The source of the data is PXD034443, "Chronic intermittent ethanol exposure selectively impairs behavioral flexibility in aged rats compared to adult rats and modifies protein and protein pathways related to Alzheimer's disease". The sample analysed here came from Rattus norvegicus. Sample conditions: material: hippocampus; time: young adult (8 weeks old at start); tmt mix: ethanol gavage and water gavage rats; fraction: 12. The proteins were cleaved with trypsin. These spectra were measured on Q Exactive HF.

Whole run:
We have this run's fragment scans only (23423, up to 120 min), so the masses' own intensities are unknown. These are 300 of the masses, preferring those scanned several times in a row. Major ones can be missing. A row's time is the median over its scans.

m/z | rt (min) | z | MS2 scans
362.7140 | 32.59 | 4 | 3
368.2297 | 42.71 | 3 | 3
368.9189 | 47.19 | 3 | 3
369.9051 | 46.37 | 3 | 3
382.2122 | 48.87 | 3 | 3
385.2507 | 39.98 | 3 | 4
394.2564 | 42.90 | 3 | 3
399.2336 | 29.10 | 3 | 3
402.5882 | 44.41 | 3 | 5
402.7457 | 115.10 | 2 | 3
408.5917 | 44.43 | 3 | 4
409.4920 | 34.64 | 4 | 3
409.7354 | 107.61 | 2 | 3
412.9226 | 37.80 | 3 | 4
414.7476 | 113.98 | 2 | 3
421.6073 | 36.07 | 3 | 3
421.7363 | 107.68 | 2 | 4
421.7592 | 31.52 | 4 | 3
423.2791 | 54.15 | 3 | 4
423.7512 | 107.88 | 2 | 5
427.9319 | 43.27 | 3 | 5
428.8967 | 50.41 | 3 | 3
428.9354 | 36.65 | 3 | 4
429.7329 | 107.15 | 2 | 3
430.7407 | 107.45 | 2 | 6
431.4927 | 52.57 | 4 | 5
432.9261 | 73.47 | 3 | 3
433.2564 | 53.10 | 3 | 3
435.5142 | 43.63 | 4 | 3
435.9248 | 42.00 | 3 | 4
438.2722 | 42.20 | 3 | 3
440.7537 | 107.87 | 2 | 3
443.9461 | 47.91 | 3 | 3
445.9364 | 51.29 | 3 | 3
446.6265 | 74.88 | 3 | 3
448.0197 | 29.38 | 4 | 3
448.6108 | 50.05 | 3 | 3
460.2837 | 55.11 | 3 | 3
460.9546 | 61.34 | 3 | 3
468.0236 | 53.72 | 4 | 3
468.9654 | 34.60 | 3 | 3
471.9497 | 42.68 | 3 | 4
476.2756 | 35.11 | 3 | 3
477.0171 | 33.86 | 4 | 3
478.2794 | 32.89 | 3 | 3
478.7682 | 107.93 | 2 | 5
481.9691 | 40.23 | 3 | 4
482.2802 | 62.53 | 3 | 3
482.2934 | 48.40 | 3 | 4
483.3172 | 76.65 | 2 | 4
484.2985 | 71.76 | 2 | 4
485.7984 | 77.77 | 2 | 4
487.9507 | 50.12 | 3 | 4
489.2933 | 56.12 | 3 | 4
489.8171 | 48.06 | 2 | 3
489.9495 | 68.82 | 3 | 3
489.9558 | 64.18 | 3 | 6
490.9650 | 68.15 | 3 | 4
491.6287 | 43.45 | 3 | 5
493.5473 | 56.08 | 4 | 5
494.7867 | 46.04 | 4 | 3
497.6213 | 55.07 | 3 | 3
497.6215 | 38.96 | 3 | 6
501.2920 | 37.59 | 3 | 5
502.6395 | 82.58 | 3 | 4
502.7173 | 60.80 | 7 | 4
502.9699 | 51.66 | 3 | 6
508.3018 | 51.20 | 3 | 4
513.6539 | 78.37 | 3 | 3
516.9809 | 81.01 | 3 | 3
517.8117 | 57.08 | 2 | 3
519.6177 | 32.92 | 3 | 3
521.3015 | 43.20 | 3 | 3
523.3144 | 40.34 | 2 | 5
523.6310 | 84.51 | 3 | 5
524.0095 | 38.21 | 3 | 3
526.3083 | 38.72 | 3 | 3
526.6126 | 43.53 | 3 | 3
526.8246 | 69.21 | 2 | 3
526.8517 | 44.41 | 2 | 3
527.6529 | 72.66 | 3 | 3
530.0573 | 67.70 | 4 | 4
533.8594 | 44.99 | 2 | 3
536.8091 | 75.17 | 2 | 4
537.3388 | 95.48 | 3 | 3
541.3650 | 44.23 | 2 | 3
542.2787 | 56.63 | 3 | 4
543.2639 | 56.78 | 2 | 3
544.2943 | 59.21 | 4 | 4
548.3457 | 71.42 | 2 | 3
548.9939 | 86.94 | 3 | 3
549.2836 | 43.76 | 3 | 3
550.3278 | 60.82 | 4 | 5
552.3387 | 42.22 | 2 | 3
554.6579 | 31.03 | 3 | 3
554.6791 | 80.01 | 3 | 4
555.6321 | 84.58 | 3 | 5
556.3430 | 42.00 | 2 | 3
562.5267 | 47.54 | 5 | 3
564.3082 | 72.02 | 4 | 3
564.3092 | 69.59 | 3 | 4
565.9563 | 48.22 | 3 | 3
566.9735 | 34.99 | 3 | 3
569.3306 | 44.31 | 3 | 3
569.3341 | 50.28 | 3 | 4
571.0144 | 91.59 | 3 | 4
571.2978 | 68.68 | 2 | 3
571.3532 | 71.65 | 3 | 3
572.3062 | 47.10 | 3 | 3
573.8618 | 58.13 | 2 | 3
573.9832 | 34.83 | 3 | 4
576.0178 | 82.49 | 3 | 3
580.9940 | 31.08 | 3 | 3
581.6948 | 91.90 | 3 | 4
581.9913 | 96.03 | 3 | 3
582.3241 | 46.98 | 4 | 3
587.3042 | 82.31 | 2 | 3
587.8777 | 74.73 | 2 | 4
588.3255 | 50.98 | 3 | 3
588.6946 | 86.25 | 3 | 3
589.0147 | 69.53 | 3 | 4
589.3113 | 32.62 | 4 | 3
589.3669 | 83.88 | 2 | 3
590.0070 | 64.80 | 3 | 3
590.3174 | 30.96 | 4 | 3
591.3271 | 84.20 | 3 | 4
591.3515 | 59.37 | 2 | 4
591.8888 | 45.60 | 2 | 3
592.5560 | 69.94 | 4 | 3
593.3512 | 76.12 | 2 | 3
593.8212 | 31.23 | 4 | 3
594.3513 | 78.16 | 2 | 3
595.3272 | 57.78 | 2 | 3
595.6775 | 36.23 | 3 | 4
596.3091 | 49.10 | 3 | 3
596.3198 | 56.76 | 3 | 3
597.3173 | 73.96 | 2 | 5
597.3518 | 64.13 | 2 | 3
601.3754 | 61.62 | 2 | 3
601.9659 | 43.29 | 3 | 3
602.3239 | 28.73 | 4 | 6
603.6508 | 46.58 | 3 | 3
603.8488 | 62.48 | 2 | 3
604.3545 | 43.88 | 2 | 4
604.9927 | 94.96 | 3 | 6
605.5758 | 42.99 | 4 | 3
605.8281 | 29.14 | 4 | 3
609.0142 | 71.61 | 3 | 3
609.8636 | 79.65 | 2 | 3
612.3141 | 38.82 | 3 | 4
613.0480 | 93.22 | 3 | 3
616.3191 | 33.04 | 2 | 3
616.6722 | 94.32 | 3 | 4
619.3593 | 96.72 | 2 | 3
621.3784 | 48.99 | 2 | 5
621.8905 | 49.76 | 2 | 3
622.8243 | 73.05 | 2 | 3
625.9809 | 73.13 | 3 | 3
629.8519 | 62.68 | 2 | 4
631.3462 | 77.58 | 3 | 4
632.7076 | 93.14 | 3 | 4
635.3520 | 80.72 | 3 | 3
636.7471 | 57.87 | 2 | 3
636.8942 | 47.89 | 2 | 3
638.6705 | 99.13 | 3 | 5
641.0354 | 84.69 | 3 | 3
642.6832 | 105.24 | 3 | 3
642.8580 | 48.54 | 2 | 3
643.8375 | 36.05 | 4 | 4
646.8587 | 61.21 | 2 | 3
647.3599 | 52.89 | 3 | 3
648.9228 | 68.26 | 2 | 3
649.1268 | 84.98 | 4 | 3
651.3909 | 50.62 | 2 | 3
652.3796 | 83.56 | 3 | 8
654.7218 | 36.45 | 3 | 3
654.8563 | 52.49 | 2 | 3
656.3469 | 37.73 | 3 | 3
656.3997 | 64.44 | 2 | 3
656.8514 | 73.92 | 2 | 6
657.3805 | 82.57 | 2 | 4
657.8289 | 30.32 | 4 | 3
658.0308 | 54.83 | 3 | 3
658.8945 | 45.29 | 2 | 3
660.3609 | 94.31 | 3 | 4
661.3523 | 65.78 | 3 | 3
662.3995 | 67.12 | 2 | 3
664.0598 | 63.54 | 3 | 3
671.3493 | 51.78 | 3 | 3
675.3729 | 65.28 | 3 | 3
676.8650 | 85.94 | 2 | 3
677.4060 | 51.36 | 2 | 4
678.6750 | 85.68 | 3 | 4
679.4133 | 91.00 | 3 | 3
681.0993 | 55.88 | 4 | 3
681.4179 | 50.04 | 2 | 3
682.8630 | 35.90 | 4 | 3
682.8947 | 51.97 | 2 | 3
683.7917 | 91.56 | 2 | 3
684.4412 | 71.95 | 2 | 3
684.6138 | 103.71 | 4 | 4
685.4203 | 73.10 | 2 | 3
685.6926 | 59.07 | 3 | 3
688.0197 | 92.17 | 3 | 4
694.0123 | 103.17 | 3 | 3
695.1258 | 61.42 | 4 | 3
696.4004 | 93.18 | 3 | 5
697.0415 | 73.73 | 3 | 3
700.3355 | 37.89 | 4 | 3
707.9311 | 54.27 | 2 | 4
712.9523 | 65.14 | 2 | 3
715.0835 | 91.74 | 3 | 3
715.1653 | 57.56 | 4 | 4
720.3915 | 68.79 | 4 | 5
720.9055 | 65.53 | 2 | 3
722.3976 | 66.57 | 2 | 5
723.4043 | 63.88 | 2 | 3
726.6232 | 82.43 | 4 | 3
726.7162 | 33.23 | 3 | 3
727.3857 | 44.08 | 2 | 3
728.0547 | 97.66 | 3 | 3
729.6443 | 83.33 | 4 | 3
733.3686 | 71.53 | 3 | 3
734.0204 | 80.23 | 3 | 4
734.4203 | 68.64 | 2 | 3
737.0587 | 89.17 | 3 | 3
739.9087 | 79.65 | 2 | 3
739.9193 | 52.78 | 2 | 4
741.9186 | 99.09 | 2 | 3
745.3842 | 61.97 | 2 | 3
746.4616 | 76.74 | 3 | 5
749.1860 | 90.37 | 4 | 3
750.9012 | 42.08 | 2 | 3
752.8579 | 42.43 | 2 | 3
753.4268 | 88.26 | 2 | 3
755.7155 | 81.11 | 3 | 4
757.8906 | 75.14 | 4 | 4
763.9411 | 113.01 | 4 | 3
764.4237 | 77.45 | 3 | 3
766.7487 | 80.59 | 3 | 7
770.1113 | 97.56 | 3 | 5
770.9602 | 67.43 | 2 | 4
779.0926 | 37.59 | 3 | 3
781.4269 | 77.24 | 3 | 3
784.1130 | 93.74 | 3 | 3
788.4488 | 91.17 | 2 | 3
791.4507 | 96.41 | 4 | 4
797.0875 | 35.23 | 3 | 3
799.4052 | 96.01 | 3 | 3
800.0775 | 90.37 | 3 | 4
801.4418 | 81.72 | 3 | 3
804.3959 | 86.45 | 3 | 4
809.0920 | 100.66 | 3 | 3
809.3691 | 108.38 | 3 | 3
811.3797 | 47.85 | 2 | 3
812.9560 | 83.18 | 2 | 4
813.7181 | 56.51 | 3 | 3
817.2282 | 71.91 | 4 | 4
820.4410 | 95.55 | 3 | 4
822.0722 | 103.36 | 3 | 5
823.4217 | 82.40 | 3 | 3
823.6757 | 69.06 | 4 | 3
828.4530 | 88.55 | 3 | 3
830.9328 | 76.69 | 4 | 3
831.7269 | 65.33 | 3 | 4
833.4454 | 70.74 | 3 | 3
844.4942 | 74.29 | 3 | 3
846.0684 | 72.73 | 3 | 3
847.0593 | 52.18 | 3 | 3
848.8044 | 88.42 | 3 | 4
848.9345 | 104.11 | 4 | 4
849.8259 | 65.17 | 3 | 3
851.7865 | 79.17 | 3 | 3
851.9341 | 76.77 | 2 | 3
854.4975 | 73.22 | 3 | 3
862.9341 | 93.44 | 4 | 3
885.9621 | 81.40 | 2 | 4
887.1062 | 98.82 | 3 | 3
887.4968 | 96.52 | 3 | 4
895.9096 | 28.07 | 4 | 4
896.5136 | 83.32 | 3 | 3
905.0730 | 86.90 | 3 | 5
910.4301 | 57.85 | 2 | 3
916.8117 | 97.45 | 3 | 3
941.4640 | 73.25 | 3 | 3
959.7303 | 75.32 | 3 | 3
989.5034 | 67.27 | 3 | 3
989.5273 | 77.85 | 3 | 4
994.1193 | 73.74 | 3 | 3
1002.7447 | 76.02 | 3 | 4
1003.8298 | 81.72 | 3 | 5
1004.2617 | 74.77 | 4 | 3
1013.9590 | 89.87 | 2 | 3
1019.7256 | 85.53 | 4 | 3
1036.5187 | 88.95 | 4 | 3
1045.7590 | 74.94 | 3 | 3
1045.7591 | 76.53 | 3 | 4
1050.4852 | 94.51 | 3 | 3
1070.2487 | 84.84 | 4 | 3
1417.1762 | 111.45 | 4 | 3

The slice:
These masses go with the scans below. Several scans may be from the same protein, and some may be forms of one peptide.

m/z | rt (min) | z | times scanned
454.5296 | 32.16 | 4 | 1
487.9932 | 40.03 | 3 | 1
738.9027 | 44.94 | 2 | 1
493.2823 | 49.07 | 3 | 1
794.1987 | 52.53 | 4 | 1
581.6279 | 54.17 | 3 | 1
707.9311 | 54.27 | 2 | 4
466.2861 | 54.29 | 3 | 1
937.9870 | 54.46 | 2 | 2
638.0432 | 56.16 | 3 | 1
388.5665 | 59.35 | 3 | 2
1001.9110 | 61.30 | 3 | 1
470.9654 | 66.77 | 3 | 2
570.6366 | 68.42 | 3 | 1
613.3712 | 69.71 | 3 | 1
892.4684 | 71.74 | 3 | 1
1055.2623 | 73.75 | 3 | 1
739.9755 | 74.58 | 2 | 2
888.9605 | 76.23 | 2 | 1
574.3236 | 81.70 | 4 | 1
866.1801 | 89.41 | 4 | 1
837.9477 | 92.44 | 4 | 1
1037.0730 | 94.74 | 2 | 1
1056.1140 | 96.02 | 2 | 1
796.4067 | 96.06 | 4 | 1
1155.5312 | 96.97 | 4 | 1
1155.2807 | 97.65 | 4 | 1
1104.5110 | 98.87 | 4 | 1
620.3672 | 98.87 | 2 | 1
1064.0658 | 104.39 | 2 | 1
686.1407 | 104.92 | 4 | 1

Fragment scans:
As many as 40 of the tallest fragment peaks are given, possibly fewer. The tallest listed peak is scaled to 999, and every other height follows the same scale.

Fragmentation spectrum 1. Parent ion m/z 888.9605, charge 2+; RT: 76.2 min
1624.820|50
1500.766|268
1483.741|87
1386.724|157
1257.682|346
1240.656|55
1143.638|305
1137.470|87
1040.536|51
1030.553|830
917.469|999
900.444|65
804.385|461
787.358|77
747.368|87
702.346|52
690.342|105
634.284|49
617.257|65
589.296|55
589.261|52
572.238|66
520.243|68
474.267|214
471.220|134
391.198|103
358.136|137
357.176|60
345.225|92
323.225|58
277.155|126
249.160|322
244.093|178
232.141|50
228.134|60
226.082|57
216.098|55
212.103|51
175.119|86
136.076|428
Ranking: {"YINENLIINTDELGR": "firm"}
Source protein: T-complex protein 1 subunit alpha (Tcp1, P28480)
Interpreted peaks:
ion	m/z
y1	175.12
y2	232.14
y3	345.23
y4	474.27
y5	589.30
y6	690.34
y7	804.39
y8	917.47
y9	1030.55
y10	1143.64
y11	1257.68
y12	1386.72
y13	1500.77
b2	277.16
b3	391.20
b4	520.24
b5	634.28
b6	747.37
y7-NH3	787.36
y8-NH3	900.44
y11-NH3	1240.66
y13-NH3	1483.74
b5-NH3	617.26
a2	249.16
int. NT	216.10
int. NE-H2O	226.08
int. IN	228.13
int. NE	244.09
int. INE	357.18
int. NEN	358.14
int. INEN	471.22
Y immonium	136.08

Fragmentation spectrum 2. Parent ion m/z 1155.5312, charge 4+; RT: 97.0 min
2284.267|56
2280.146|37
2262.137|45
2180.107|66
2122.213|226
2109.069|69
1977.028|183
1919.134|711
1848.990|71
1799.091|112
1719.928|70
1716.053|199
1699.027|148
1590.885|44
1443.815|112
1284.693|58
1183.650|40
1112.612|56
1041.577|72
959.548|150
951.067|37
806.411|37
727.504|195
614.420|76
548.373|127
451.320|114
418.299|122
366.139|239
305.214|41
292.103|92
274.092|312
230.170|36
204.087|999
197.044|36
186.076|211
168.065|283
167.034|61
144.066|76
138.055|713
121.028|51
Ranking: unknown

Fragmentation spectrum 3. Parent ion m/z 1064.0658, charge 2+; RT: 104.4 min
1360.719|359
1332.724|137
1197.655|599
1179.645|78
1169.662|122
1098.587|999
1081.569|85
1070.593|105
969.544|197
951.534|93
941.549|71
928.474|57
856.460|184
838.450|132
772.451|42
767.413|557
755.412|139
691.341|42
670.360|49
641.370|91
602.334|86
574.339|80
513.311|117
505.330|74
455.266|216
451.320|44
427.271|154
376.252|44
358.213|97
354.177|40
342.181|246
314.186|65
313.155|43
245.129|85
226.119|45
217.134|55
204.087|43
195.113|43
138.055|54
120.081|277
Ranking: {"[+304.2071]-AHQNTLEVYPPFLFF": "firm"}
Source protein: Microsomal glutathione S-transferase 3 (Mgst3, D4ADS4)
Interpreted peaks:
ion	m/z
y2	313.16
y5	670.36
y6	767.41
b1	376.25
b2	513.31
b3	641.37
b4	755.41
b5	856.46
b6	969.54
b7	1098.59
b8	1197.66
b9	1360.72
b5-H2O	838.45
b6-H2O	951.53
b7-NH3	1081.57
b8-H2O	1179.65
a6	941.55
a7	1070.59
a8	1169.66
a9	1332.72
int. PP	195.11
int. PF-CO	217.13
int. PF	245.13
int. PPF	342.18
int. PFL	358.21
int. PPFL	455.27
int. PPFLF	602.33
F immonium	120.08

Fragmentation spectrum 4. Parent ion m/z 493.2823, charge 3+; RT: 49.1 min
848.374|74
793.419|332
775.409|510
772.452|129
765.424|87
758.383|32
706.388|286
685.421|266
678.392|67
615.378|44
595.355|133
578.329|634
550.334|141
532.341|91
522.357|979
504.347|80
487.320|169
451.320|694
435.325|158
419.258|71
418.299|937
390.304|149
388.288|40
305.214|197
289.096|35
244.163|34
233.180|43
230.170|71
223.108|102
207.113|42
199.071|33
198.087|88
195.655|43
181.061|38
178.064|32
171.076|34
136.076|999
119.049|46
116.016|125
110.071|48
Ranking: {"[+304.2071]-LC[+57.0215]QSYAK[+304.2071]": "firm"}
Source protein: Aspartate aminotransferase, mitochondrial (Got2, P00507)
Interpreted peaks:
ion	m/z
y1	451.32
y2	522.36
y3	685.42
y4	772.45
b1	418.30
b2	578.33
b3	706.39
b4	793.42
y2-H2O	504.35
b4-H2O	775.41
a1	390.30
a2	550.33
a3	678.39
a4	765.42
int. C[+57.0215]Q	289.10
Y immonium	136.08
whole tag	305.21

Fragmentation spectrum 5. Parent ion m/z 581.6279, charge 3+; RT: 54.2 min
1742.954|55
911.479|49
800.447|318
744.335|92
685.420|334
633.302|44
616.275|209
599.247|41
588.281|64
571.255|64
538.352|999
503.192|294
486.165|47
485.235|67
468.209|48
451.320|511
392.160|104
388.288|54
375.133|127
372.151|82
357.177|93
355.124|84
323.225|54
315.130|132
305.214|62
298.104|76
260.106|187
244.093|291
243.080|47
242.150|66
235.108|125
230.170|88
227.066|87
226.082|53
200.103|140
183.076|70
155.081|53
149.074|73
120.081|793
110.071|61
Ranking: {"MQDQLQAQDFSK[+304.2071]": "firm"}
Source protein: EH domain-containing protein 3 (Ehd3, Q8R491)
Interpreted peaks:
ion	m/z
y1	451.32
y2	538.35
y3	685.42
y4	800.45
b2	260.11
b3	375.13
b4	503.19
b5	616.28
b6	744.34
y5-NH3	911.48
b2-NH3	243.08
b4-NH3	486.17
b5-NH3	599.25
a5	588.28
int. QA	200.10
int. FS	235.11
int. QL	242.15
int. QD	244.09
int. AQD	315.13
int. DQL	357.18
int. QDQ	372.15
int. QDQL	485.24
F immonium	120.08
whole tag	305.21

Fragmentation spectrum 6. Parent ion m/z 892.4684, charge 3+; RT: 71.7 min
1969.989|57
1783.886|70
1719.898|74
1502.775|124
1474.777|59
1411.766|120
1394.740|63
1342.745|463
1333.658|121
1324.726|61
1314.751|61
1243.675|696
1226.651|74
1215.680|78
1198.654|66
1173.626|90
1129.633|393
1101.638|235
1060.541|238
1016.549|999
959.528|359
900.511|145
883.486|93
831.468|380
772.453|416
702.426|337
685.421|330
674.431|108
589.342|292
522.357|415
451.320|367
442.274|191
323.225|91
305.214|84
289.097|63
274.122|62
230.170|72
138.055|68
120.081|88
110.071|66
Compared with scan 4, the neutral mass is about 1197.56 Da heavier. Shared peaks include that scan's y1, y2, y3 and y4.
Ranking: {"[+304.2071]-HFIEQGINVC[+57.0215]LC[+57.0215]QSYAK[+304.2071]": "firm"}
Source protein: Aspartate aminotransferase, mitochondrial (Got2, P00507)
Interpreted peaks:
ion	m/z
y1	451.32
y2	522.36
y3	685.42
y4	772.45
y5	900.51
y6	1060.54
y7	1173.63
y8	1333.66
b1	442.27
b2	589.34
b3	702.43
b4	831.47
b5	959.53
b6	1016.55
b7	1129.63
b8	1243.68
b9	1342.75
b10	1502.78
y5-NH3	883.49
b8-NH3	1226.65
b9-H2O	1324.73
a3	674.43
a7	1101.64
a8	1215.68
a9	1314.75
a10	1474.78
int. C[+57.0215]L	274.12
int. C[+57.0215]Q	289.10
H immonium	110.07
F immonium	120.08
whole tag	305.21

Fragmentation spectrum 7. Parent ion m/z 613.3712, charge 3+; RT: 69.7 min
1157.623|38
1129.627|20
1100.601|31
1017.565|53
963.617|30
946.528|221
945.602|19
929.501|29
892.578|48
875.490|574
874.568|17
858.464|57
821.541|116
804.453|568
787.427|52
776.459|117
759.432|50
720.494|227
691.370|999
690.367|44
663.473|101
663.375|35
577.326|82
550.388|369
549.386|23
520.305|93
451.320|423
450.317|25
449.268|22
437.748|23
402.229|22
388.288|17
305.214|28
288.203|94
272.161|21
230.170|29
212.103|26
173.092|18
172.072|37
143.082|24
Ranking: {"[+304.2071]-SGAGNIAAATGLVK[+304.2071]": "firm"}
Source protein: Beta-synuclein (Sncb, Q63754)
Interpreted peaks:
ion	m/z
y1	451.32
y2	550.39
y3	663.47
y4	720.49
y5	821.54
y6	892.58
y7	963.62
b2	449.27
b3	520.31
b4	577.33
b5	691.37
b6	804.45
b7	875.49
b8	946.53
b9	1017.57
y6-H2O	874.57
y7-H2O	945.60
b6-NH3	787.43
b7-NH3	858.46
b8-NH3	929.50
b10-H2O	1100.60
b11-H2O	1157.62
a5	663.38
a6	776.46
int. AA	143.08
int. GN	172.07
int. AT	173.09
int. TGL	272.16
whole tag	305.21

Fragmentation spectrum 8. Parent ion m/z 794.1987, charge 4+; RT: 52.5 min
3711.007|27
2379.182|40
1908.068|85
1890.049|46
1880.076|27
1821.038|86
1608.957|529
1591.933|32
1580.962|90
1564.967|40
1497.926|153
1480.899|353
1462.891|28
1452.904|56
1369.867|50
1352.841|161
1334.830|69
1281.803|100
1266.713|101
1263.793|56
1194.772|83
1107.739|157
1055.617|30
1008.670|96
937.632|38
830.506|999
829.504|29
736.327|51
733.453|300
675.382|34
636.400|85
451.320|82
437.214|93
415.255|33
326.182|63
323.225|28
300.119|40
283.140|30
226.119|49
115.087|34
Ranking: {"[+304.2071]-K[+304.2071]SLAVSSAQQPDSPGGPQPPGQK[+304.2071]": "firm"}
Source protein: Intracellular hyaluronan-binding protein 4 (Habp4, A1L1K8)
Interpreted peaks:
ion	m/z
y1	451.32
y3	636.40
y4	733.45
y5	830.51
y7	1055.62
y10	1266.71
b3	937.63
b4	1008.67
b5	1107.74
b6	1194.77
b7	1281.80
b8	1352.84
b9	1480.90
b10	1608.96
b12	1821.04
b13	1908.07
b7-H2O	1263.79
b8-H2O	1334.83
b9-H2O	1462.89
b10-NH3	1591.93
b13-H2O	1890.05
a9	1452.90
a10	1580.96
a13	1880.08
int. QP	226.12
int. GPQ	283.14
int. PDS	300.12
int. PGGPQ	437.21

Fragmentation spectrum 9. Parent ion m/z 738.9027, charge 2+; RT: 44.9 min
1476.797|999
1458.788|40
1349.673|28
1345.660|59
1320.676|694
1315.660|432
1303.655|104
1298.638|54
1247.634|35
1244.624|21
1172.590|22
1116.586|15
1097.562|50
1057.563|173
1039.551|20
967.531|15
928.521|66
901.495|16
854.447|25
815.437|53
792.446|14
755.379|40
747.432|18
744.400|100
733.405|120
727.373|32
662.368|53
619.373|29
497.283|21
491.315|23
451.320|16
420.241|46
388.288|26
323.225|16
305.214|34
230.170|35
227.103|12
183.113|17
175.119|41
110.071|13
Ranking: {"[+304.2071]-DELAPAGTGVSR": "firm"}
Source protein: Amyloid beta precursor like protein 1 (Aplp1, A6J9X4)
Interpreted peaks:
ion	m/z
y1	175.12
y8	744.40
y9	815.44
y10	928.52
y11	1057.56
b1	420.24
b3	662.37
b4	733.41
b6	901.50
b9	1116.59
y8-NH3	727.37
y11-H2O	1039.55
p	1476.80
whole tag	305.21

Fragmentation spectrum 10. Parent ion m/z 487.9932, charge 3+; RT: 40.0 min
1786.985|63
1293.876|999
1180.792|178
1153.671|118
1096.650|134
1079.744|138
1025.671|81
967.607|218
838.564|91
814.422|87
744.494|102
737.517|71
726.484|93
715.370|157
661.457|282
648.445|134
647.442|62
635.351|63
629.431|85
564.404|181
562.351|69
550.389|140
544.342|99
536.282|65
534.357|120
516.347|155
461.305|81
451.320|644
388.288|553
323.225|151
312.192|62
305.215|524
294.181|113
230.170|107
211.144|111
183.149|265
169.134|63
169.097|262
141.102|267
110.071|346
Ranking: {"APLTK[+304.2071]PVK[+304.2071]": "firm"}
Source protein: Cell cycle exit and neuronal differentiation protein 1 (Cend1, Q5FVI4)
Interpreted peaks:
ion	m/z
y1	451.32
y2	550.39
y3	647.44
y4	1079.74
y5	1180.79
y6	1293.88
b2	169.10
y3-H2O	629.43
a2	141.10
int. PLT-H2O	294.18
int. PLT	312.19
int. PLTK[+304.2071]	744.49
whole tag	305.22

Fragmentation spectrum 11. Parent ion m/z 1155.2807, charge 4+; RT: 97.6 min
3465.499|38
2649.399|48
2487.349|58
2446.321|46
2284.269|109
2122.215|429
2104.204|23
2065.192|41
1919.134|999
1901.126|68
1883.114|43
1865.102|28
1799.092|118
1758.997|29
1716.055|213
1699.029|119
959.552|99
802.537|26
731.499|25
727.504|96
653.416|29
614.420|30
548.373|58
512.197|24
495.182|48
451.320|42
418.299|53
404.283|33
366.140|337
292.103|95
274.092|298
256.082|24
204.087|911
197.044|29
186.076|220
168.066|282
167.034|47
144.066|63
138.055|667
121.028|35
Ranking: {"[+304.2071]-VLTLANFTTK[+304.2071], glycosylated (about 2902 Da of glycan, composition uncertain)": "good"}
Source protein: Thy-1 membrane glycoprotein (Thy1, P01830)
Interpreted peaks:
ion	m/z
y1	451.32
y3	653.42
b1	404.28
b4	731.50
b5	802.54
oxonium HexNAc fragment	138.06
oxonium HexNAc fragment	144.07
oxonium HexNAc-2H2O	168.07
oxonium HexNAc-H2O	186.08
oxonium HexNAc	204.09
oxonium NeuAc-H2O	274.09
oxonium NeuAc	292.10
oxonium HexHexNAc	366.14
Y0	1716.06
Y1	1919.13
Y2	2122.22
Y3	2284.27
Y4	2446.32

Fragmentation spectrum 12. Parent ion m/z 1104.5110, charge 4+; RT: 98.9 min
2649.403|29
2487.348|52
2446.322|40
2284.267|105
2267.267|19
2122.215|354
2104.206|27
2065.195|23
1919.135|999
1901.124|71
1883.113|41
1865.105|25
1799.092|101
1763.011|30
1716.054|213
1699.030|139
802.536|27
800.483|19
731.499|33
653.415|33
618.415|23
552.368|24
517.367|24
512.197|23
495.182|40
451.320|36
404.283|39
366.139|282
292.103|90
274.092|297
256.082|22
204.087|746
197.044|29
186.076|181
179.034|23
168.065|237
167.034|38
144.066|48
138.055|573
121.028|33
Ranking: {"[+304.2071]-VLTLANFTTK[+304.2071] with an N-glycan of about 2699 Da, composition not settled": "good"}
Source protein: Thy-1 membrane glycoprotein (Thy1, P01830)
Interpreted peaks:
ion	m/z
y1	451.32
y2	552.37
y3	653.42
y4	800.48
b1	404.28
b2	517.37
b3	618.42
b4	731.50
b5	802.54
oxonium HexNAc fragment	138.06
oxonium HexNAc fragment	144.07
oxonium HexNAc-2H2O	168.07
oxonium HexNAc-H2O	186.08
oxonium HexNAc	204.09
oxonium NeuAc-H2O	274.09
oxonium NeuAc	292.10
oxonium HexHexNAc	366.14
Y0	1716.05
Y1	1919.14
Y2	2122.22
Y3	2284.27
Y4	2446.32

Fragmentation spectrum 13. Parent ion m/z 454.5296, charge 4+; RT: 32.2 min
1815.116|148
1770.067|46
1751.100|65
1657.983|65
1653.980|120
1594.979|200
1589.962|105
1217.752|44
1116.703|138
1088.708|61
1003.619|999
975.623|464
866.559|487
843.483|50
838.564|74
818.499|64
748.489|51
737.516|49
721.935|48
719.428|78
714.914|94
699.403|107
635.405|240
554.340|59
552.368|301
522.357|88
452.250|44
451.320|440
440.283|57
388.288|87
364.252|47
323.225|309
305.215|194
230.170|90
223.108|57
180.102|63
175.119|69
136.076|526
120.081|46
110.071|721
Ranking: {"[+304.2071]-K[+304.2071]EHLM[+15.9949]TK[+304.2071]": "firm"}
Source protein: 11-beta-hydroxysteroid dehydrogenase 1 (Hsd11b1, P16232)
Interpreted peaks:
ion	m/z
y1	451.32
y2	552.37
y3	699.40
b1	737.52
b2	866.56
b3	1003.62
b4	1116.70
y3-CH4SO	635.41
y4-CH4SO	748.49
a2	838.56
a3	975.62
a4	1088.71
H immonium	110.07
whole tag	305.22

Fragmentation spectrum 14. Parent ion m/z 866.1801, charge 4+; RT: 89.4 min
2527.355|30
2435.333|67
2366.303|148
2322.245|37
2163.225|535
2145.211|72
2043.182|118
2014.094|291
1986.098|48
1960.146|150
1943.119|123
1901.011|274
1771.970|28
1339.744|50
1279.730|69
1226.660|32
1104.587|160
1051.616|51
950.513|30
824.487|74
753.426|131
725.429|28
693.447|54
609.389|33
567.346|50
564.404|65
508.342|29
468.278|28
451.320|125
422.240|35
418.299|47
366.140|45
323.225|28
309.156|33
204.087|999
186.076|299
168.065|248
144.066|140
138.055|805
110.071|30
Ranking: {"[+304.2071]-IN[+1501.5553]YTINIMELK[+304.2071]": "good"}
Source protein: Glutamate receptor 2 (Gria2, P19491)
Interpreted peaks:
ion	m/z
y1	451.32
y2	564.40
y3	693.45
y4	824.49
y6	1051.62
b1	418.30
oxonium HexNAc fragment	138.06
oxonium HexNAc fragment	144.07
oxonium HexNAc-2H2O	168.07
oxonium HexNAc-H2O	186.08
oxonium HexNAc	204.09
oxonium HexHexNAc	366.14
Y0	1960.15
Y1	2163.23
Y2	2366.30

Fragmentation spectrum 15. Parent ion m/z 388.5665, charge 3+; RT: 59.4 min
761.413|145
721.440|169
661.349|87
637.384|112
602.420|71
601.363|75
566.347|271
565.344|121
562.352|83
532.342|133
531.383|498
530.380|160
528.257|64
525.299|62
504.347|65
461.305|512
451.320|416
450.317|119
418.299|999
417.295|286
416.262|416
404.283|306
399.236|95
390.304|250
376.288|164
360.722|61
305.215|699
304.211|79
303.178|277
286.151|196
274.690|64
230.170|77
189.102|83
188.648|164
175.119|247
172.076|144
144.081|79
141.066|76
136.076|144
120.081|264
Ranking: {"[+304.2071]-VGAS[-18.0106]FLQR": "good"}
Source protein: Aspartate aminotransferase, mitochondrial (Got2, P00507)
Interpreted peaks:
ion	m/z
y1	175.12
y2	303.18
y3	416.26
b1	404.28
b2	461.31
b3	532.34
b4	601.36
y2-NH3	286.15
y3-NH3	399.24
a1	376.29
a3	504.35
F immonium	120.08
whole tag	305.22

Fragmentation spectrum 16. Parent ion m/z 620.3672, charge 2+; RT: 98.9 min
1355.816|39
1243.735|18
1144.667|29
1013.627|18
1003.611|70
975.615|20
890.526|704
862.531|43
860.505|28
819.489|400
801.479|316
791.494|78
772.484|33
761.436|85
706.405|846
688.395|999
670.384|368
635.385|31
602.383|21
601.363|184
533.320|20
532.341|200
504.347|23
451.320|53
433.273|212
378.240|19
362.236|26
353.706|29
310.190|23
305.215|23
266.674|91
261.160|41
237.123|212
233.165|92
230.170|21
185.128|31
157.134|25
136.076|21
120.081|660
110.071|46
Ranking: {"[+304.2071]-GAVSSLALFA": "firm"}
Source protein: Microsomal glutathione S-transferase 3 (Mgst3, D4ADS4)
Interpreted peaks:
ion	m/z
y2	237.12
b1	362.24
b2	433.27
b3	532.34
b5	706.41
b6	819.49
b7	890.53
b8	1003.61
b4-H2O	601.36
b5-H2O	688.40
b6-H2O	801.48
a3	504.35
a6	791.49
a7	862.53
a8	975.62
int. LA-CO	157.13
int. LA	185.13
int. LF-CO	233.17
int. LF	261.16
F immonium	120.08
whole tag	305.22

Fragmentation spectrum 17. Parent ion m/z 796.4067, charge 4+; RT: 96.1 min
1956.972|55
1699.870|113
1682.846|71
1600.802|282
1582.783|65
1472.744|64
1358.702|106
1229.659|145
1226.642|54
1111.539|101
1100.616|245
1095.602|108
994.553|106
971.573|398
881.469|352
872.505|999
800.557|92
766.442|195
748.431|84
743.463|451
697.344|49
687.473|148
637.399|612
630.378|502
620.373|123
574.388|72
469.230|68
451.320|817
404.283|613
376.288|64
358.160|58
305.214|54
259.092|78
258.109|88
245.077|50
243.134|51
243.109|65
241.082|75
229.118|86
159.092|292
Ranking: {"[+304.2071]-VPELEVEEENQVQEMTLDEWK[+304.2071]": "firm"}
Source protein: Intracellular hyaluronan-binding protein 4 (Habp4, A1L1K8)
Interpreted peaks:
ion	m/z
y1	451.32
y2	637.40
y3	766.44
y4	881.47
y5	994.55
y6	1095.60
y7	1226.64
b1	404.28
b3	630.38
b4	743.46
b5	872.51
b6	971.57
b7	1100.62
b8	1229.66
b9	1358.70
b10	1472.74
b11	1600.80
b12	1699.87
b14	1956.97
y2-NH3	620.37
y3-H2O	748.43
b12-NH3	1682.85
a1	376.29
int. EV	229.12
int. EE-H2O	241.08
int. NQ	243.11
int. EL	243.13
int. DE	245.08
int. QE	258.11
int. EE	259.09
int. EVE	358.16
int. PELE	469.23
int. PELEVE	697.34
W immonium	159.09
whole tag	305.21

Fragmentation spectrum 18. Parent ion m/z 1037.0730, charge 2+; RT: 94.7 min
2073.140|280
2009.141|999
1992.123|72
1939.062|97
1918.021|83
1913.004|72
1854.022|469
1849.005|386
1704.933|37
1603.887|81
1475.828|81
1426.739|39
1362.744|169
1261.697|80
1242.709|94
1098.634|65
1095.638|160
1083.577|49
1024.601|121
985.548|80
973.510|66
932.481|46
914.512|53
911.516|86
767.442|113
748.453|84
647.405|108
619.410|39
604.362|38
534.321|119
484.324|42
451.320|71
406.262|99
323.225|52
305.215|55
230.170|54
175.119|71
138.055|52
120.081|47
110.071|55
Ranking: {"[+304.2071]-TQITYLAFPGEM[+15.9949]LLR": "firm"}
Source protein: Amino acid transporter (Slc1a4, A6JQ21)
Interpreted peaks:
ion	m/z
y1	175.12
y12	1426.74
b1	406.26
b2	534.32
b3	647.41
b4	748.45
b5	911.52
b6	1024.60
b7	1095.64
b8	1242.71
y4-CH4SO	484.32
y7-CH4SO	767.44
y8-CH4SO	914.51
y9-CH4SO	985.55
y10-CH4SO	1098.63
y11-CH4SO	1261.70
y12-CH4SO	1362.74
y13-CH4SO	1475.83
y14-CH4SO	1603.89
a3	619.41
p	2073.14
F immonium	120.08
whole tag	305.22

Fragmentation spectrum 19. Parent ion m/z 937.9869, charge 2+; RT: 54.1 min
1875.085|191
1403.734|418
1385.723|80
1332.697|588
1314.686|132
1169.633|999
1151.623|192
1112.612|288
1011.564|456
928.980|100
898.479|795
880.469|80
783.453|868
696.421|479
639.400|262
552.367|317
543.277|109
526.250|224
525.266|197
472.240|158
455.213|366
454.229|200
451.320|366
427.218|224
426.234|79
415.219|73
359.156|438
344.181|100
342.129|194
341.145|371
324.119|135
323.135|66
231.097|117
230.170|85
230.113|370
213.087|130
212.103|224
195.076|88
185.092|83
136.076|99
Ranking: {"QTEIAYGTLDSGSTK[+304.2071]": "firm"}
Source protein: Glutamate receptor 2 (Gria2, P19491) (or a close relative)
Interpreted peaks:
ion	m/z
y1	451.32
y2	552.37
y3	639.40
y4	696.42
y5	783.45
y6	898.48
y7	1011.56
y8	1112.61
y9	1169.63
y10	1332.70
y11	1403.73
b2	230.11
b3	359.16
b4	472.24
b5	543.28
y6-H2O	880.47
y9-H2O	1151.62
y10-H2O	1314.69
y11-H2O	1385.72
b2-H2O	212.10
b2-NH3	213.09
b3-H2O	341.15
b3-NH3	342.13
b4-H2O	454.23
b4-NH3	455.21
b5-H2O	525.27
b5-NH3	526.25
p-H2O 2+	928.98
int. TE	231.10
int. TEI	344.18
int. TEIA	415.22
Y immonium	136.08

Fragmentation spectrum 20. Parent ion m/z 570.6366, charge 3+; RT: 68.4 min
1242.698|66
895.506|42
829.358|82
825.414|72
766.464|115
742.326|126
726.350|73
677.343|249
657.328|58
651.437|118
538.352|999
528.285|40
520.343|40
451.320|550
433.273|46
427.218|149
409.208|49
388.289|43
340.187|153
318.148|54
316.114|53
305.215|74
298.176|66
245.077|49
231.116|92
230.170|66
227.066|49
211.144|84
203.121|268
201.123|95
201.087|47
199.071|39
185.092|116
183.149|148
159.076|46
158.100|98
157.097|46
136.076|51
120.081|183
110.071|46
Ranking: {"MVSPIESAEDLSK[+304.2071]": "firm"}
Source protein: Glutamate receptor 2 (Gria2, P19491)
Interpreted peaks:
ion	m/z
y1	451.32
y2	538.35
y3	651.44
y4	766.46
y5	895.51
b2	231.12
b3	318.15
b5	528.29
b6	657.33
y2-H2O	520.34
b7-H2O	726.35
a2	203.12
int. SP-CO	157.10
int. SA	159.08
int. PI-CO	183.15
int. SP	185.09
int. AE	201.09
int. LS	201.12
int. PI	211.14
int. ED-H2O	227.07
int. ED	245.08
int. SPI	298.18
int. AED	316.11
int. PIE	340.19
int. SPIE	427.22
whole tag	305.22

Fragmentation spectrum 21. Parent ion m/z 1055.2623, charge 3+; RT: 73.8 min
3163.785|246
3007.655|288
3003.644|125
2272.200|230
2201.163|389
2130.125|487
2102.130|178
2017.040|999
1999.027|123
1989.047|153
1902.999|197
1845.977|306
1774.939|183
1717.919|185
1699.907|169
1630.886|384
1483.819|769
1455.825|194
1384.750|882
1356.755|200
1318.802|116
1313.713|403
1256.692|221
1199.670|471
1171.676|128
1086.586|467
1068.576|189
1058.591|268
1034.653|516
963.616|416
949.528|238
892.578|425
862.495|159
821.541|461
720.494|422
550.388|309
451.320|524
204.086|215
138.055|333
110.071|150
Relative to scan 7, this peptide measures about 1325.67 Da heavier. Shared peaks include scan 7's y1, y2, y4, y5, y6 and y7. Shifted by that mass: scan 7's b2 to 1774.94 (b15 here), b3 to 1845.98 (b16 here), b4 to 1903.00 (b17 here), b5 to 2017.04 (b18 here), b6 to 2130.13 (b19 here).
Ranking: {"TK[+304.2071]EQASHLGGAVFSGAGNIAAATGLVK[+304.2071]": "firm"}
Source protein: Beta-synuclein (Sncb, Q63754)
Interpreted peaks:
ion	m/z
y1	451.32
y2	550.39
y4	720.49
y5	821.54
y6	892.58
y7	963.62
y8	1034.65
y11	1318.80
b5	862.50
b6	949.53
b7	1086.59
b8	1199.67
b9	1256.69
b10	1313.71
b11	1384.75
b12	1483.82
b13	1630.89
b14	1717.92
b15	1774.94
b16	1845.98
b17	1903.00
b18	2017.04
b19	2130.13
b20	2201.16
b21	2272.20
b7-H2O	1068.58
b14-H2O	1699.91
b18-H2O	1999.03
a7	1058.59
a8	1171.68
a11	1356.76
a12	1455.83
a18	1989.05
a19	2102.13
p	3163.79
H immonium	110.07

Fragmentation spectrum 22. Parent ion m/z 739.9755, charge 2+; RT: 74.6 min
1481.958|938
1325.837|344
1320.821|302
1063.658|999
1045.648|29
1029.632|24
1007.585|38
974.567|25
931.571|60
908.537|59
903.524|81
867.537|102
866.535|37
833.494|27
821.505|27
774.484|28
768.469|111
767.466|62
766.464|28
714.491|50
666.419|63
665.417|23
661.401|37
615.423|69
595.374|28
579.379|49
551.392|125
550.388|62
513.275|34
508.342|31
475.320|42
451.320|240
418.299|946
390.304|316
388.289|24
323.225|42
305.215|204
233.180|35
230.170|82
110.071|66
Ranking: {"[+304.2071]-IPVVTDVK[+304.2071]": "firm"}
Source protein: Amino acid transporter (Slc1a4, A6JQ21)
Interpreted peaks:
ion	m/z
y1	451.32
y2	550.39
y3	665.42
y4	766.46
b1	418.30
a1	390.30
whole tag	305.22

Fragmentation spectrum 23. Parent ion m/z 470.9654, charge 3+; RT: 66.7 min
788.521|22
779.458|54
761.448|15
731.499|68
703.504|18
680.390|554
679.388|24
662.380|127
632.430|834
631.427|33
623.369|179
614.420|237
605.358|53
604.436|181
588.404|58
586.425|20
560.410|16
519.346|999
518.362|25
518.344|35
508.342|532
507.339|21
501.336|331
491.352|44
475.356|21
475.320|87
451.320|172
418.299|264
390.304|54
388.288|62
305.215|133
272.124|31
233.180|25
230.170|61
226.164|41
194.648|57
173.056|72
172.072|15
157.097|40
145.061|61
Ranking: {"[+304.2071]-LTIVGDGK[+304.2071]": "firm"}
Source protein: Glutamate receptor 2 (Gria2, P19491)
Interpreted peaks:
ion	m/z
y1	451.32
y1 2+	226.16
y2	508.34
y3	623.37
y4	680.39
y5	779.46
b1	418.30
b2	519.35
b3	632.43
b4	731.50
b5	788.52
y3-H2O	605.36
y4-H2O	662.38
y5-H2O	761.45
b2-H2O	501.34
b3-H2O	614.42
a1	390.30
a2	491.35
a3	604.44
a4	703.50
int. GD-CO	145.06
int. VG	157.10
int. GD	173.06
int. VGD	272.12
whole tag	305.22

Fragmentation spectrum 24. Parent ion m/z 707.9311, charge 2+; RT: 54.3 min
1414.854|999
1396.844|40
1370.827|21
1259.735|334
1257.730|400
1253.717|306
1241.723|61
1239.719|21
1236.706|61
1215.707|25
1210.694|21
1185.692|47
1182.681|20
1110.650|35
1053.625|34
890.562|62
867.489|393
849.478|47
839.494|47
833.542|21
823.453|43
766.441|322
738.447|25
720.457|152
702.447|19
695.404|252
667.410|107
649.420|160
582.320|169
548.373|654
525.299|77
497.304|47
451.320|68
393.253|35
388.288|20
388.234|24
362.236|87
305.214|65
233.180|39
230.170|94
Ranking: {"[+304.2071]-GYGIATPK[+304.2071]": "firm"}
Source protein: Glutamate receptor 2 (Gria2, P19491) (or a close relative)
Interpreted peaks:
ion	m/z
y1	451.32
y2	548.37
y3	649.42
y4	720.46
y5	833.54
y6	890.56
y7	1053.63
b1	362.24
b2	525.30
b3	582.32
b4	695.40
b5	766.44
b6	867.49
y4-H2O	702.45
b6-H2O	849.48
a2	497.30
a4	667.41
a5	738.45
a6	839.49
p	1414.85
whole tag	305.21

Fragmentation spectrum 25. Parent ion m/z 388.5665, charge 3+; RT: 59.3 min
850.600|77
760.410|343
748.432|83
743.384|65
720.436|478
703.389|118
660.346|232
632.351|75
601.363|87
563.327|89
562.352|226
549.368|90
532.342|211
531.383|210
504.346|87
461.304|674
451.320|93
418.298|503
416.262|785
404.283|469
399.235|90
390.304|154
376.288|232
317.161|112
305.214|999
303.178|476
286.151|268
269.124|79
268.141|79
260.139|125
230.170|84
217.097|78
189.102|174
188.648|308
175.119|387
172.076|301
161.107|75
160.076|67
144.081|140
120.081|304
The same precursor as scan 15 and at about the same time. The peaks in common include that scan's b1, b2, b3, b4, y1, y2 and y3.
Ranking: {"[+304.2071]-VGAS[-18.0106]FLQR": "good"}
Source protein: Aspartate aminotransferase, mitochondrial (Got2, P00507)
Interpreted peaks:
ion	m/z
y1	175.12
y2	303.18
y3	416.26
y4	563.33
y5	632.35
y6	703.39
y7	760.41
b1	404.28
b2	461.30
b3	532.34
b4	601.36
b5	748.43
y2-NH3	286.15
y3-NH3	399.24
y7-NH3	743.38
a1	376.29
a3	504.35
a5	720.44
int. S[-18.0106]F-CO	189.10
int. S[-18.0106]F	217.10
F immonium	120.08
whole tag	305.21

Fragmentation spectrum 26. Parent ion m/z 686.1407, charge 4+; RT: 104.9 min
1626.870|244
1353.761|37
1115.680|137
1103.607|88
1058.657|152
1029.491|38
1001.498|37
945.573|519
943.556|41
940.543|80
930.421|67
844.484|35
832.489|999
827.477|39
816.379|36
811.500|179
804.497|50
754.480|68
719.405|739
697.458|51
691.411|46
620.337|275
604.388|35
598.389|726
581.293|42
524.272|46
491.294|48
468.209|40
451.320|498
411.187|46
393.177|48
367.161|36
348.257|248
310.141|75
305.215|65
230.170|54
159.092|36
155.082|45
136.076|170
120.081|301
Ranking: {"[+304.2071]-WEVLIIGPPDTLYEGGVFK[+304.2071]": "firm"}
Source protein: Ubiquitin-conjugating enzyme E2 G1 (Ube2g1, P62255)
Interpreted peaks:
ion	m/z
y1	451.32
y2	598.39
y3	697.46
y4	754.48
y5	811.50
y6	940.54
y7	1103.61
y12	1626.87
b1	491.29
b2	620.34
b3	719.41
b4	832.49
b5	945.57
b6	1058.66
b7	1115.68
a3	691.41
a4	804.50
int. GP	155.08
int. PPD	310.14
int. GPPD	367.16
int. PPDT	411.19
int. PPDTL	524.27
F immonium	120.08
Y immonium	136.08
W immonium	159.09
whole tag	305.22

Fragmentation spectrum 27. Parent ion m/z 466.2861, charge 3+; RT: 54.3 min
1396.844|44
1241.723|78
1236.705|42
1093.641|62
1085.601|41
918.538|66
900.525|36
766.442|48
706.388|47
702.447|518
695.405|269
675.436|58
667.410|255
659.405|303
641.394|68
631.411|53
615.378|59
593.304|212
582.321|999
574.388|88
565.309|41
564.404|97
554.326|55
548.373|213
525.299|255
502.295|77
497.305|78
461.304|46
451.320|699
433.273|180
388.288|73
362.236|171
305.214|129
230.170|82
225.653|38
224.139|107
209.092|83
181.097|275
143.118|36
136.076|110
Against scan 24, this peptide measures about 18.01 Da lighter. The peaks in common include that scan's b1, b2, b3, b4, b5, y1 and y2. Moved by the same mass: scan 24's y3 to 631.41, y4 to 702.45.
Ranking: {"[+304.2071]-GYGIAT[-18.0106]PK[+304.2071]": "good"}
Source protein: Glutamate receptor 2 (Gria2, P19491) (or a close relative)
Interpreted peaks:
ion	m/z
y1	451.32
y2	548.37
y3	631.41
y4	702.45
b1	362.24
b2	525.30
b3	582.32
b4	695.41
b5	766.44
a2	497.31
a3	554.33
a4	667.41
p	1396.84
int. T[-18.0106]P	181.10
Y immonium	136.08
whole tag	305.21

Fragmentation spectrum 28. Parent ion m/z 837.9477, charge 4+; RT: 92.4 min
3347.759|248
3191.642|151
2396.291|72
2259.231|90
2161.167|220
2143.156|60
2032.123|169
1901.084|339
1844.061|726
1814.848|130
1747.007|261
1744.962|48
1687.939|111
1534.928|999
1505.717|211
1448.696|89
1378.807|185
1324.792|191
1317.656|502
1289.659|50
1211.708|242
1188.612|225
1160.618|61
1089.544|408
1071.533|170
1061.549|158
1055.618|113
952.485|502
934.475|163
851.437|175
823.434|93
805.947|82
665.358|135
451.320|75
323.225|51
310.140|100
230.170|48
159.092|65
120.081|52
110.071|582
Ranking: {"[+304.2071]-SSWWTHVEMGPPDPILGVTEAFK[+304.2071]R": "firm"}
Source protein: Aspartate aminotransferase, mitochondrial (Got2, P00507)
Interpreted peaks:
ion	m/z
y6	1055.62
y8	1211.71
y9	1324.79
y11	1534.93
y13	1747.01
y14	1844.06
y15	1901.08
y16	2032.12
y17	2161.17
b3	665.36
b4	851.44
b5	952.49
b6	1089.54
b7	1188.61
b8	1317.66
b9	1448.70
b10	1505.72
b13	1814.85
y17-H2O	2143.16
b5-H2O	934.48
b6-H2O	1071.53
a6	1061.55
a7	1160.62
a8	1289.66
int. PPD	310.14
H immonium	110.07
F immonium	120.08
W immonium	159.09

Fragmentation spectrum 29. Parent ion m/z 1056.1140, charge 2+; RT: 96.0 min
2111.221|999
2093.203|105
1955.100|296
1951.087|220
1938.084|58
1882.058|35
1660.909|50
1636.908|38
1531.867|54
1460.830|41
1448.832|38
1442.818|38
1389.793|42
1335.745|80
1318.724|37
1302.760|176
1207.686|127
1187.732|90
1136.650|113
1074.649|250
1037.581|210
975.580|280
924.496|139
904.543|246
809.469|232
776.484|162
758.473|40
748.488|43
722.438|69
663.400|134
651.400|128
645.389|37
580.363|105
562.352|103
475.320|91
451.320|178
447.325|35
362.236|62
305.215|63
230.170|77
Ranking: {"[+304.2071]-GLSTLQAVLDSAAEK[+304.2071]": "firm"}
Source protein: Glutamate receptor 2 (Gria2, P19491)
Interpreted peaks:
ion	m/z
y1	451.32
y2	580.36
y3	651.40
y4	722.44
y5	809.47
y6	924.50
y7	1037.58
y8	1136.65
y9	1207.69
y10	1335.75
y11	1448.83
y13	1636.91
b1	362.24
b2	475.32
b3	562.35
b4	663.40
b5	776.48
b6	904.54
b7	975.58
b8	1074.65
b9	1187.73
b10	1302.76
b11	1389.79
b12	1460.83
b13	1531.87
b14	1660.91
y10-NH3	1318.72
b4-H2O	645.39
b5-H2O	758.47
b12-H2O	1442.82
a2	447.33
a5	748.49
p	2111.22
whole tag	305.22

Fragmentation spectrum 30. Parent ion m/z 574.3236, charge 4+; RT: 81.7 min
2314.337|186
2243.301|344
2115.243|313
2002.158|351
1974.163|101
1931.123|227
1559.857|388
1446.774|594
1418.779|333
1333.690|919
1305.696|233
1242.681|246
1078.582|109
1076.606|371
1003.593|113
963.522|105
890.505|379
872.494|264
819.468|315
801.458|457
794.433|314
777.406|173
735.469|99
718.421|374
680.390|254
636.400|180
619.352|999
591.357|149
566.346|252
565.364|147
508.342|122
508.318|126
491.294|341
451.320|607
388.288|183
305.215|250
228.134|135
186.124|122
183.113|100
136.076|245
Ranking: {"[+304.2071]-WQVTAINVGNINNDK[+304.2071]": "firm"}
Source protein: Glutamate receptor 2 (Gria2, P19491)
Interpreted peaks:
ion	m/z
y1	451.32
y2	566.35
y3	680.39
y4	794.43
y7	1078.58
b1	491.29
b2	619.35
b3	718.42
b4	819.47
b5	890.51
b6	1003.59
y4-NH3	777.41
b4-H2O	801.46
b5-H2O	872.49
a2	591.36
int. QV	228.13
whole tag	305.22

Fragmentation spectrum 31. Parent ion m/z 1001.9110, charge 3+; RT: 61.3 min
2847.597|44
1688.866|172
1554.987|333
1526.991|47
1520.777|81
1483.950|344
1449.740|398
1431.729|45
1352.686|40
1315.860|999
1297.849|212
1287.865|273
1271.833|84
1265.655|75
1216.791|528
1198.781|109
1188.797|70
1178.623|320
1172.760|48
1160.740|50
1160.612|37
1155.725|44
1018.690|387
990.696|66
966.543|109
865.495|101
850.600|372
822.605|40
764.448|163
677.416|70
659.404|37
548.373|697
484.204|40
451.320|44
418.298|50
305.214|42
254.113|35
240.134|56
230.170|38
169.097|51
Ranking: {"[+304.2071]-LK[+304.2071]PAPTVPAAPSSPDTTSEPK[+304.2071]": "firm"}
Source protein: Cell cycle exit and neuronal differentiation protein 1 (Cend1, Q5FVI4)
Interpreted peaks:
ion	m/z
y1	451.32
y2	548.37
y3	677.42
y4	764.45
y5	865.50
y6	966.54
y8	1178.62
y9	1265.66
y10	1352.69
y11	1449.74
y12	1520.78
y14	1688.87
b1	418.30
b2	850.60
b4	1018.69
b6	1216.79
b7	1315.86
b9	1483.95
b10	1554.99
y3-H2O	659.40
y8-H2O	1160.61
y11-H2O	1431.73
b6-H2O	1198.78
b7-H2O	1297.85
a2	822.61
a4	990.70
a6	1188.80
a7	1287.87
a10	1526.99
int. PA	169.10
int. PAA	240.13
int. PSSPD	484.20
whole tag	305.21

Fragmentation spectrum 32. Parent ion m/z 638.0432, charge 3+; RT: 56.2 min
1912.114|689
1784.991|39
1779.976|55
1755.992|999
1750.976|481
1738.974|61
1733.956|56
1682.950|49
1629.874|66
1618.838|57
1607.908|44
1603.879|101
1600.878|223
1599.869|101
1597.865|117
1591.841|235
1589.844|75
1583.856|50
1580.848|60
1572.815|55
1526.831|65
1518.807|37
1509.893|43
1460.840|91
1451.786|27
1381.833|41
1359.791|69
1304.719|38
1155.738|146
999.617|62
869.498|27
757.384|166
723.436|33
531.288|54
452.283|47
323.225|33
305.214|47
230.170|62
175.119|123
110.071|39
Ranking: {"[+304.2071]-FTGLK[+304.2071]PEQVER": "firm"}
Source protein: Aspartate aminotransferase, mitochondrial (Got2, P00507)
Interpreted peaks:
ion	m/z
y1	175.12
y4	531.29
y6	757.38
y9	1359.79
y10	1460.84
b1	452.28
b4	723.44
b5	1155.74
b7	1381.83
b8	1509.89
b10 2+	869.50
p	1912.11
whole tag	305.21

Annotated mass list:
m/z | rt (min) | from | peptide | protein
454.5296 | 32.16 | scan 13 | [+304.2071]-K[+304.2071]EHLM[+15.9949]TK[+304.2071] | Hsd11b1
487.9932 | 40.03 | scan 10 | APLTK[+304.2071]PVK[+304.2071] | Cend1
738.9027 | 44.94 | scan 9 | [+304.2071]-DELAPAGTGVSR | Aplp1
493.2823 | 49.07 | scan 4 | [+304.2071]-LC[+57.0215]QSYAK[+304.2071] | Got2
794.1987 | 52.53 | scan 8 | [+304.2071]-K[+304.2071]SLAVSSAQQPDSPGGPQPPGQK[+304.2071] | Habp4
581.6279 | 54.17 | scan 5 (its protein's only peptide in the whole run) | MQDQLQAQDFSK[+304.2071] | Ehd3 (rests on one peptide)
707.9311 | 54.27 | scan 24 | [+304.2071]-GYGIATPK[+304.2071] | Gria2 (or a close relative)
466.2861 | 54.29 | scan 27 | [+304.2071]-GYGIAT[-18.0106]PK[+304.2071] | Gria2 (or a close relative)
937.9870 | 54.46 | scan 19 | QTEIAYGTLDSGSTK[+304.2071] | Gria2 (or a close relative)
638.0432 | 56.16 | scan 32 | [+304.2071]-FTGLK[+304.2071]PEQVER | Got2
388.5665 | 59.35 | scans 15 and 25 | [+304.2071]-VGAS[-18.0106]FLQR | Got2
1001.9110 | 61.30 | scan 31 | [+304.2071]-LK[+304.2071]PAPTVPAAPSSPDTTSEPK[+304.2071] | Cend1
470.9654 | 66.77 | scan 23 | [+304.2071]-LTIVGDGK[+304.2071] | Gria2
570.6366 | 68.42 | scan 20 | MVSPIESAEDLSK[+304.2071] | Gria2
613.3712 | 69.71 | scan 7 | [+304.2071]-SGAGNIAAATGLVK[+304.2071] | Sncb
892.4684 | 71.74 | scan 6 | [+304.2071]-HFIEQGINVC[+57.0215]LC[+57.0215]QSYAK[+304.2071] | Got2
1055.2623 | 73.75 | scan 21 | TK[+304.2071]EQASHLGGAVFSGAGNIAAATGLVK[+304.2071] | Sncb
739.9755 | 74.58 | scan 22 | [+304.2071]-IPVVTDVK[+304.2071] | Slc1a4
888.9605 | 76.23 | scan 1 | YINENLIINTDELGR | Tcp1
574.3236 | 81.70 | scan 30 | [+304.2071]-WQVTAINVGNINNDK[+304.2071] | Gria2
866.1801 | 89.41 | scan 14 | [+304.2071]-IN[+1501.5553]YTINIMELK[+304.2071] | Gria2
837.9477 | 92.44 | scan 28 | [+304.2071]-SSWWTHVEMGPPDPILGVTEAFK[+304.2071]R | Got2
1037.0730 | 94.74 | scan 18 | [+304.2071]-TQITYLAFPGEM[+15.9949]LLR | Slc1a4
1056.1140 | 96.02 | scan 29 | [+304.2071]-GLSTLQAVLDSAAEK[+304.2071] | Gria2
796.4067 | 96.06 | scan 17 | [+304.2071]-VPELEVEEENQVQEMTLDEWK[+304.2071] | Habp4
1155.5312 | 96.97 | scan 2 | unknown | -
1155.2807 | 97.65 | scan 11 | [+304.2071]-VLTLANFTTK[+304.2071] carrying about 2902 Da of N-glycan of unsettled composition | Thy1
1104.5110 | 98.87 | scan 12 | [+304.2071]-VLTLANFTTK[+304.2071] plus an N-glycan near 2699 Da; its composition is open | Thy1
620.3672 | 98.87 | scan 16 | [+304.2071]-GAVSSLALFA | Mgst3
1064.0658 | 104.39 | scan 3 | [+304.2071]-AHQNTLEVYPPFLFF | Mgst3
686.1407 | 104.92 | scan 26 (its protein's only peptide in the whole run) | [+304.2071]-WEVLIIGPPDTLYEGGVFK[+304.2071] | Ube2g1 (rests on one peptide)

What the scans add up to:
- Scans 3 and 16: 2 peptides of Microsomal glutathione S-transferase 3 (Mgst3, D4ADS4). These scans cover residues 129-143 and 184-193 of its 221 residues.
- Scans 4, 6, 15, 25, 28 and 32: 5 peptides of Aspartate aminotransferase, mitochondrial (Got2, P00507). These scans cover residues 30-53, 140-147, 263-279 and 383-393 of its 430 residues.
- Scans 7 and 21: 2 peptides of Beta-synuclein (Sncb, Q63754). These scans cover residues 59-85 of its 137 residues.
- Scans 8 and 17: 2 peptides of Intracellular hyaluronan-binding protein 4 (Habp4, A1L1K8). These scans cover residues 96-118 and 275-295 of its 411 residues.
- Scans 10 and 31: 2 peptides of Cell cycle exit and neuronal differentiation protein 1 (Cend1, Q5FVI4). These scans cover residues 34-41 and 78-98 of its 149 residues.
- Scans 14, 19, 20, 23, 24, 27, 29 and 30: 7 peptides of Glutamate receptor 2 (Gria2, P19491). These scans cover residues 157-171, 173-187, 369-379, 463-470, 650-677 and 752-759 of its 883 residues. 2 of the peptides could also come from a close relative.
- Scans 18 and 22: 2 peptides of Amino acid transporter (Slc1a4, A6JQ21). These scans cover residues 67-81 and 209-216 of its 529 residues.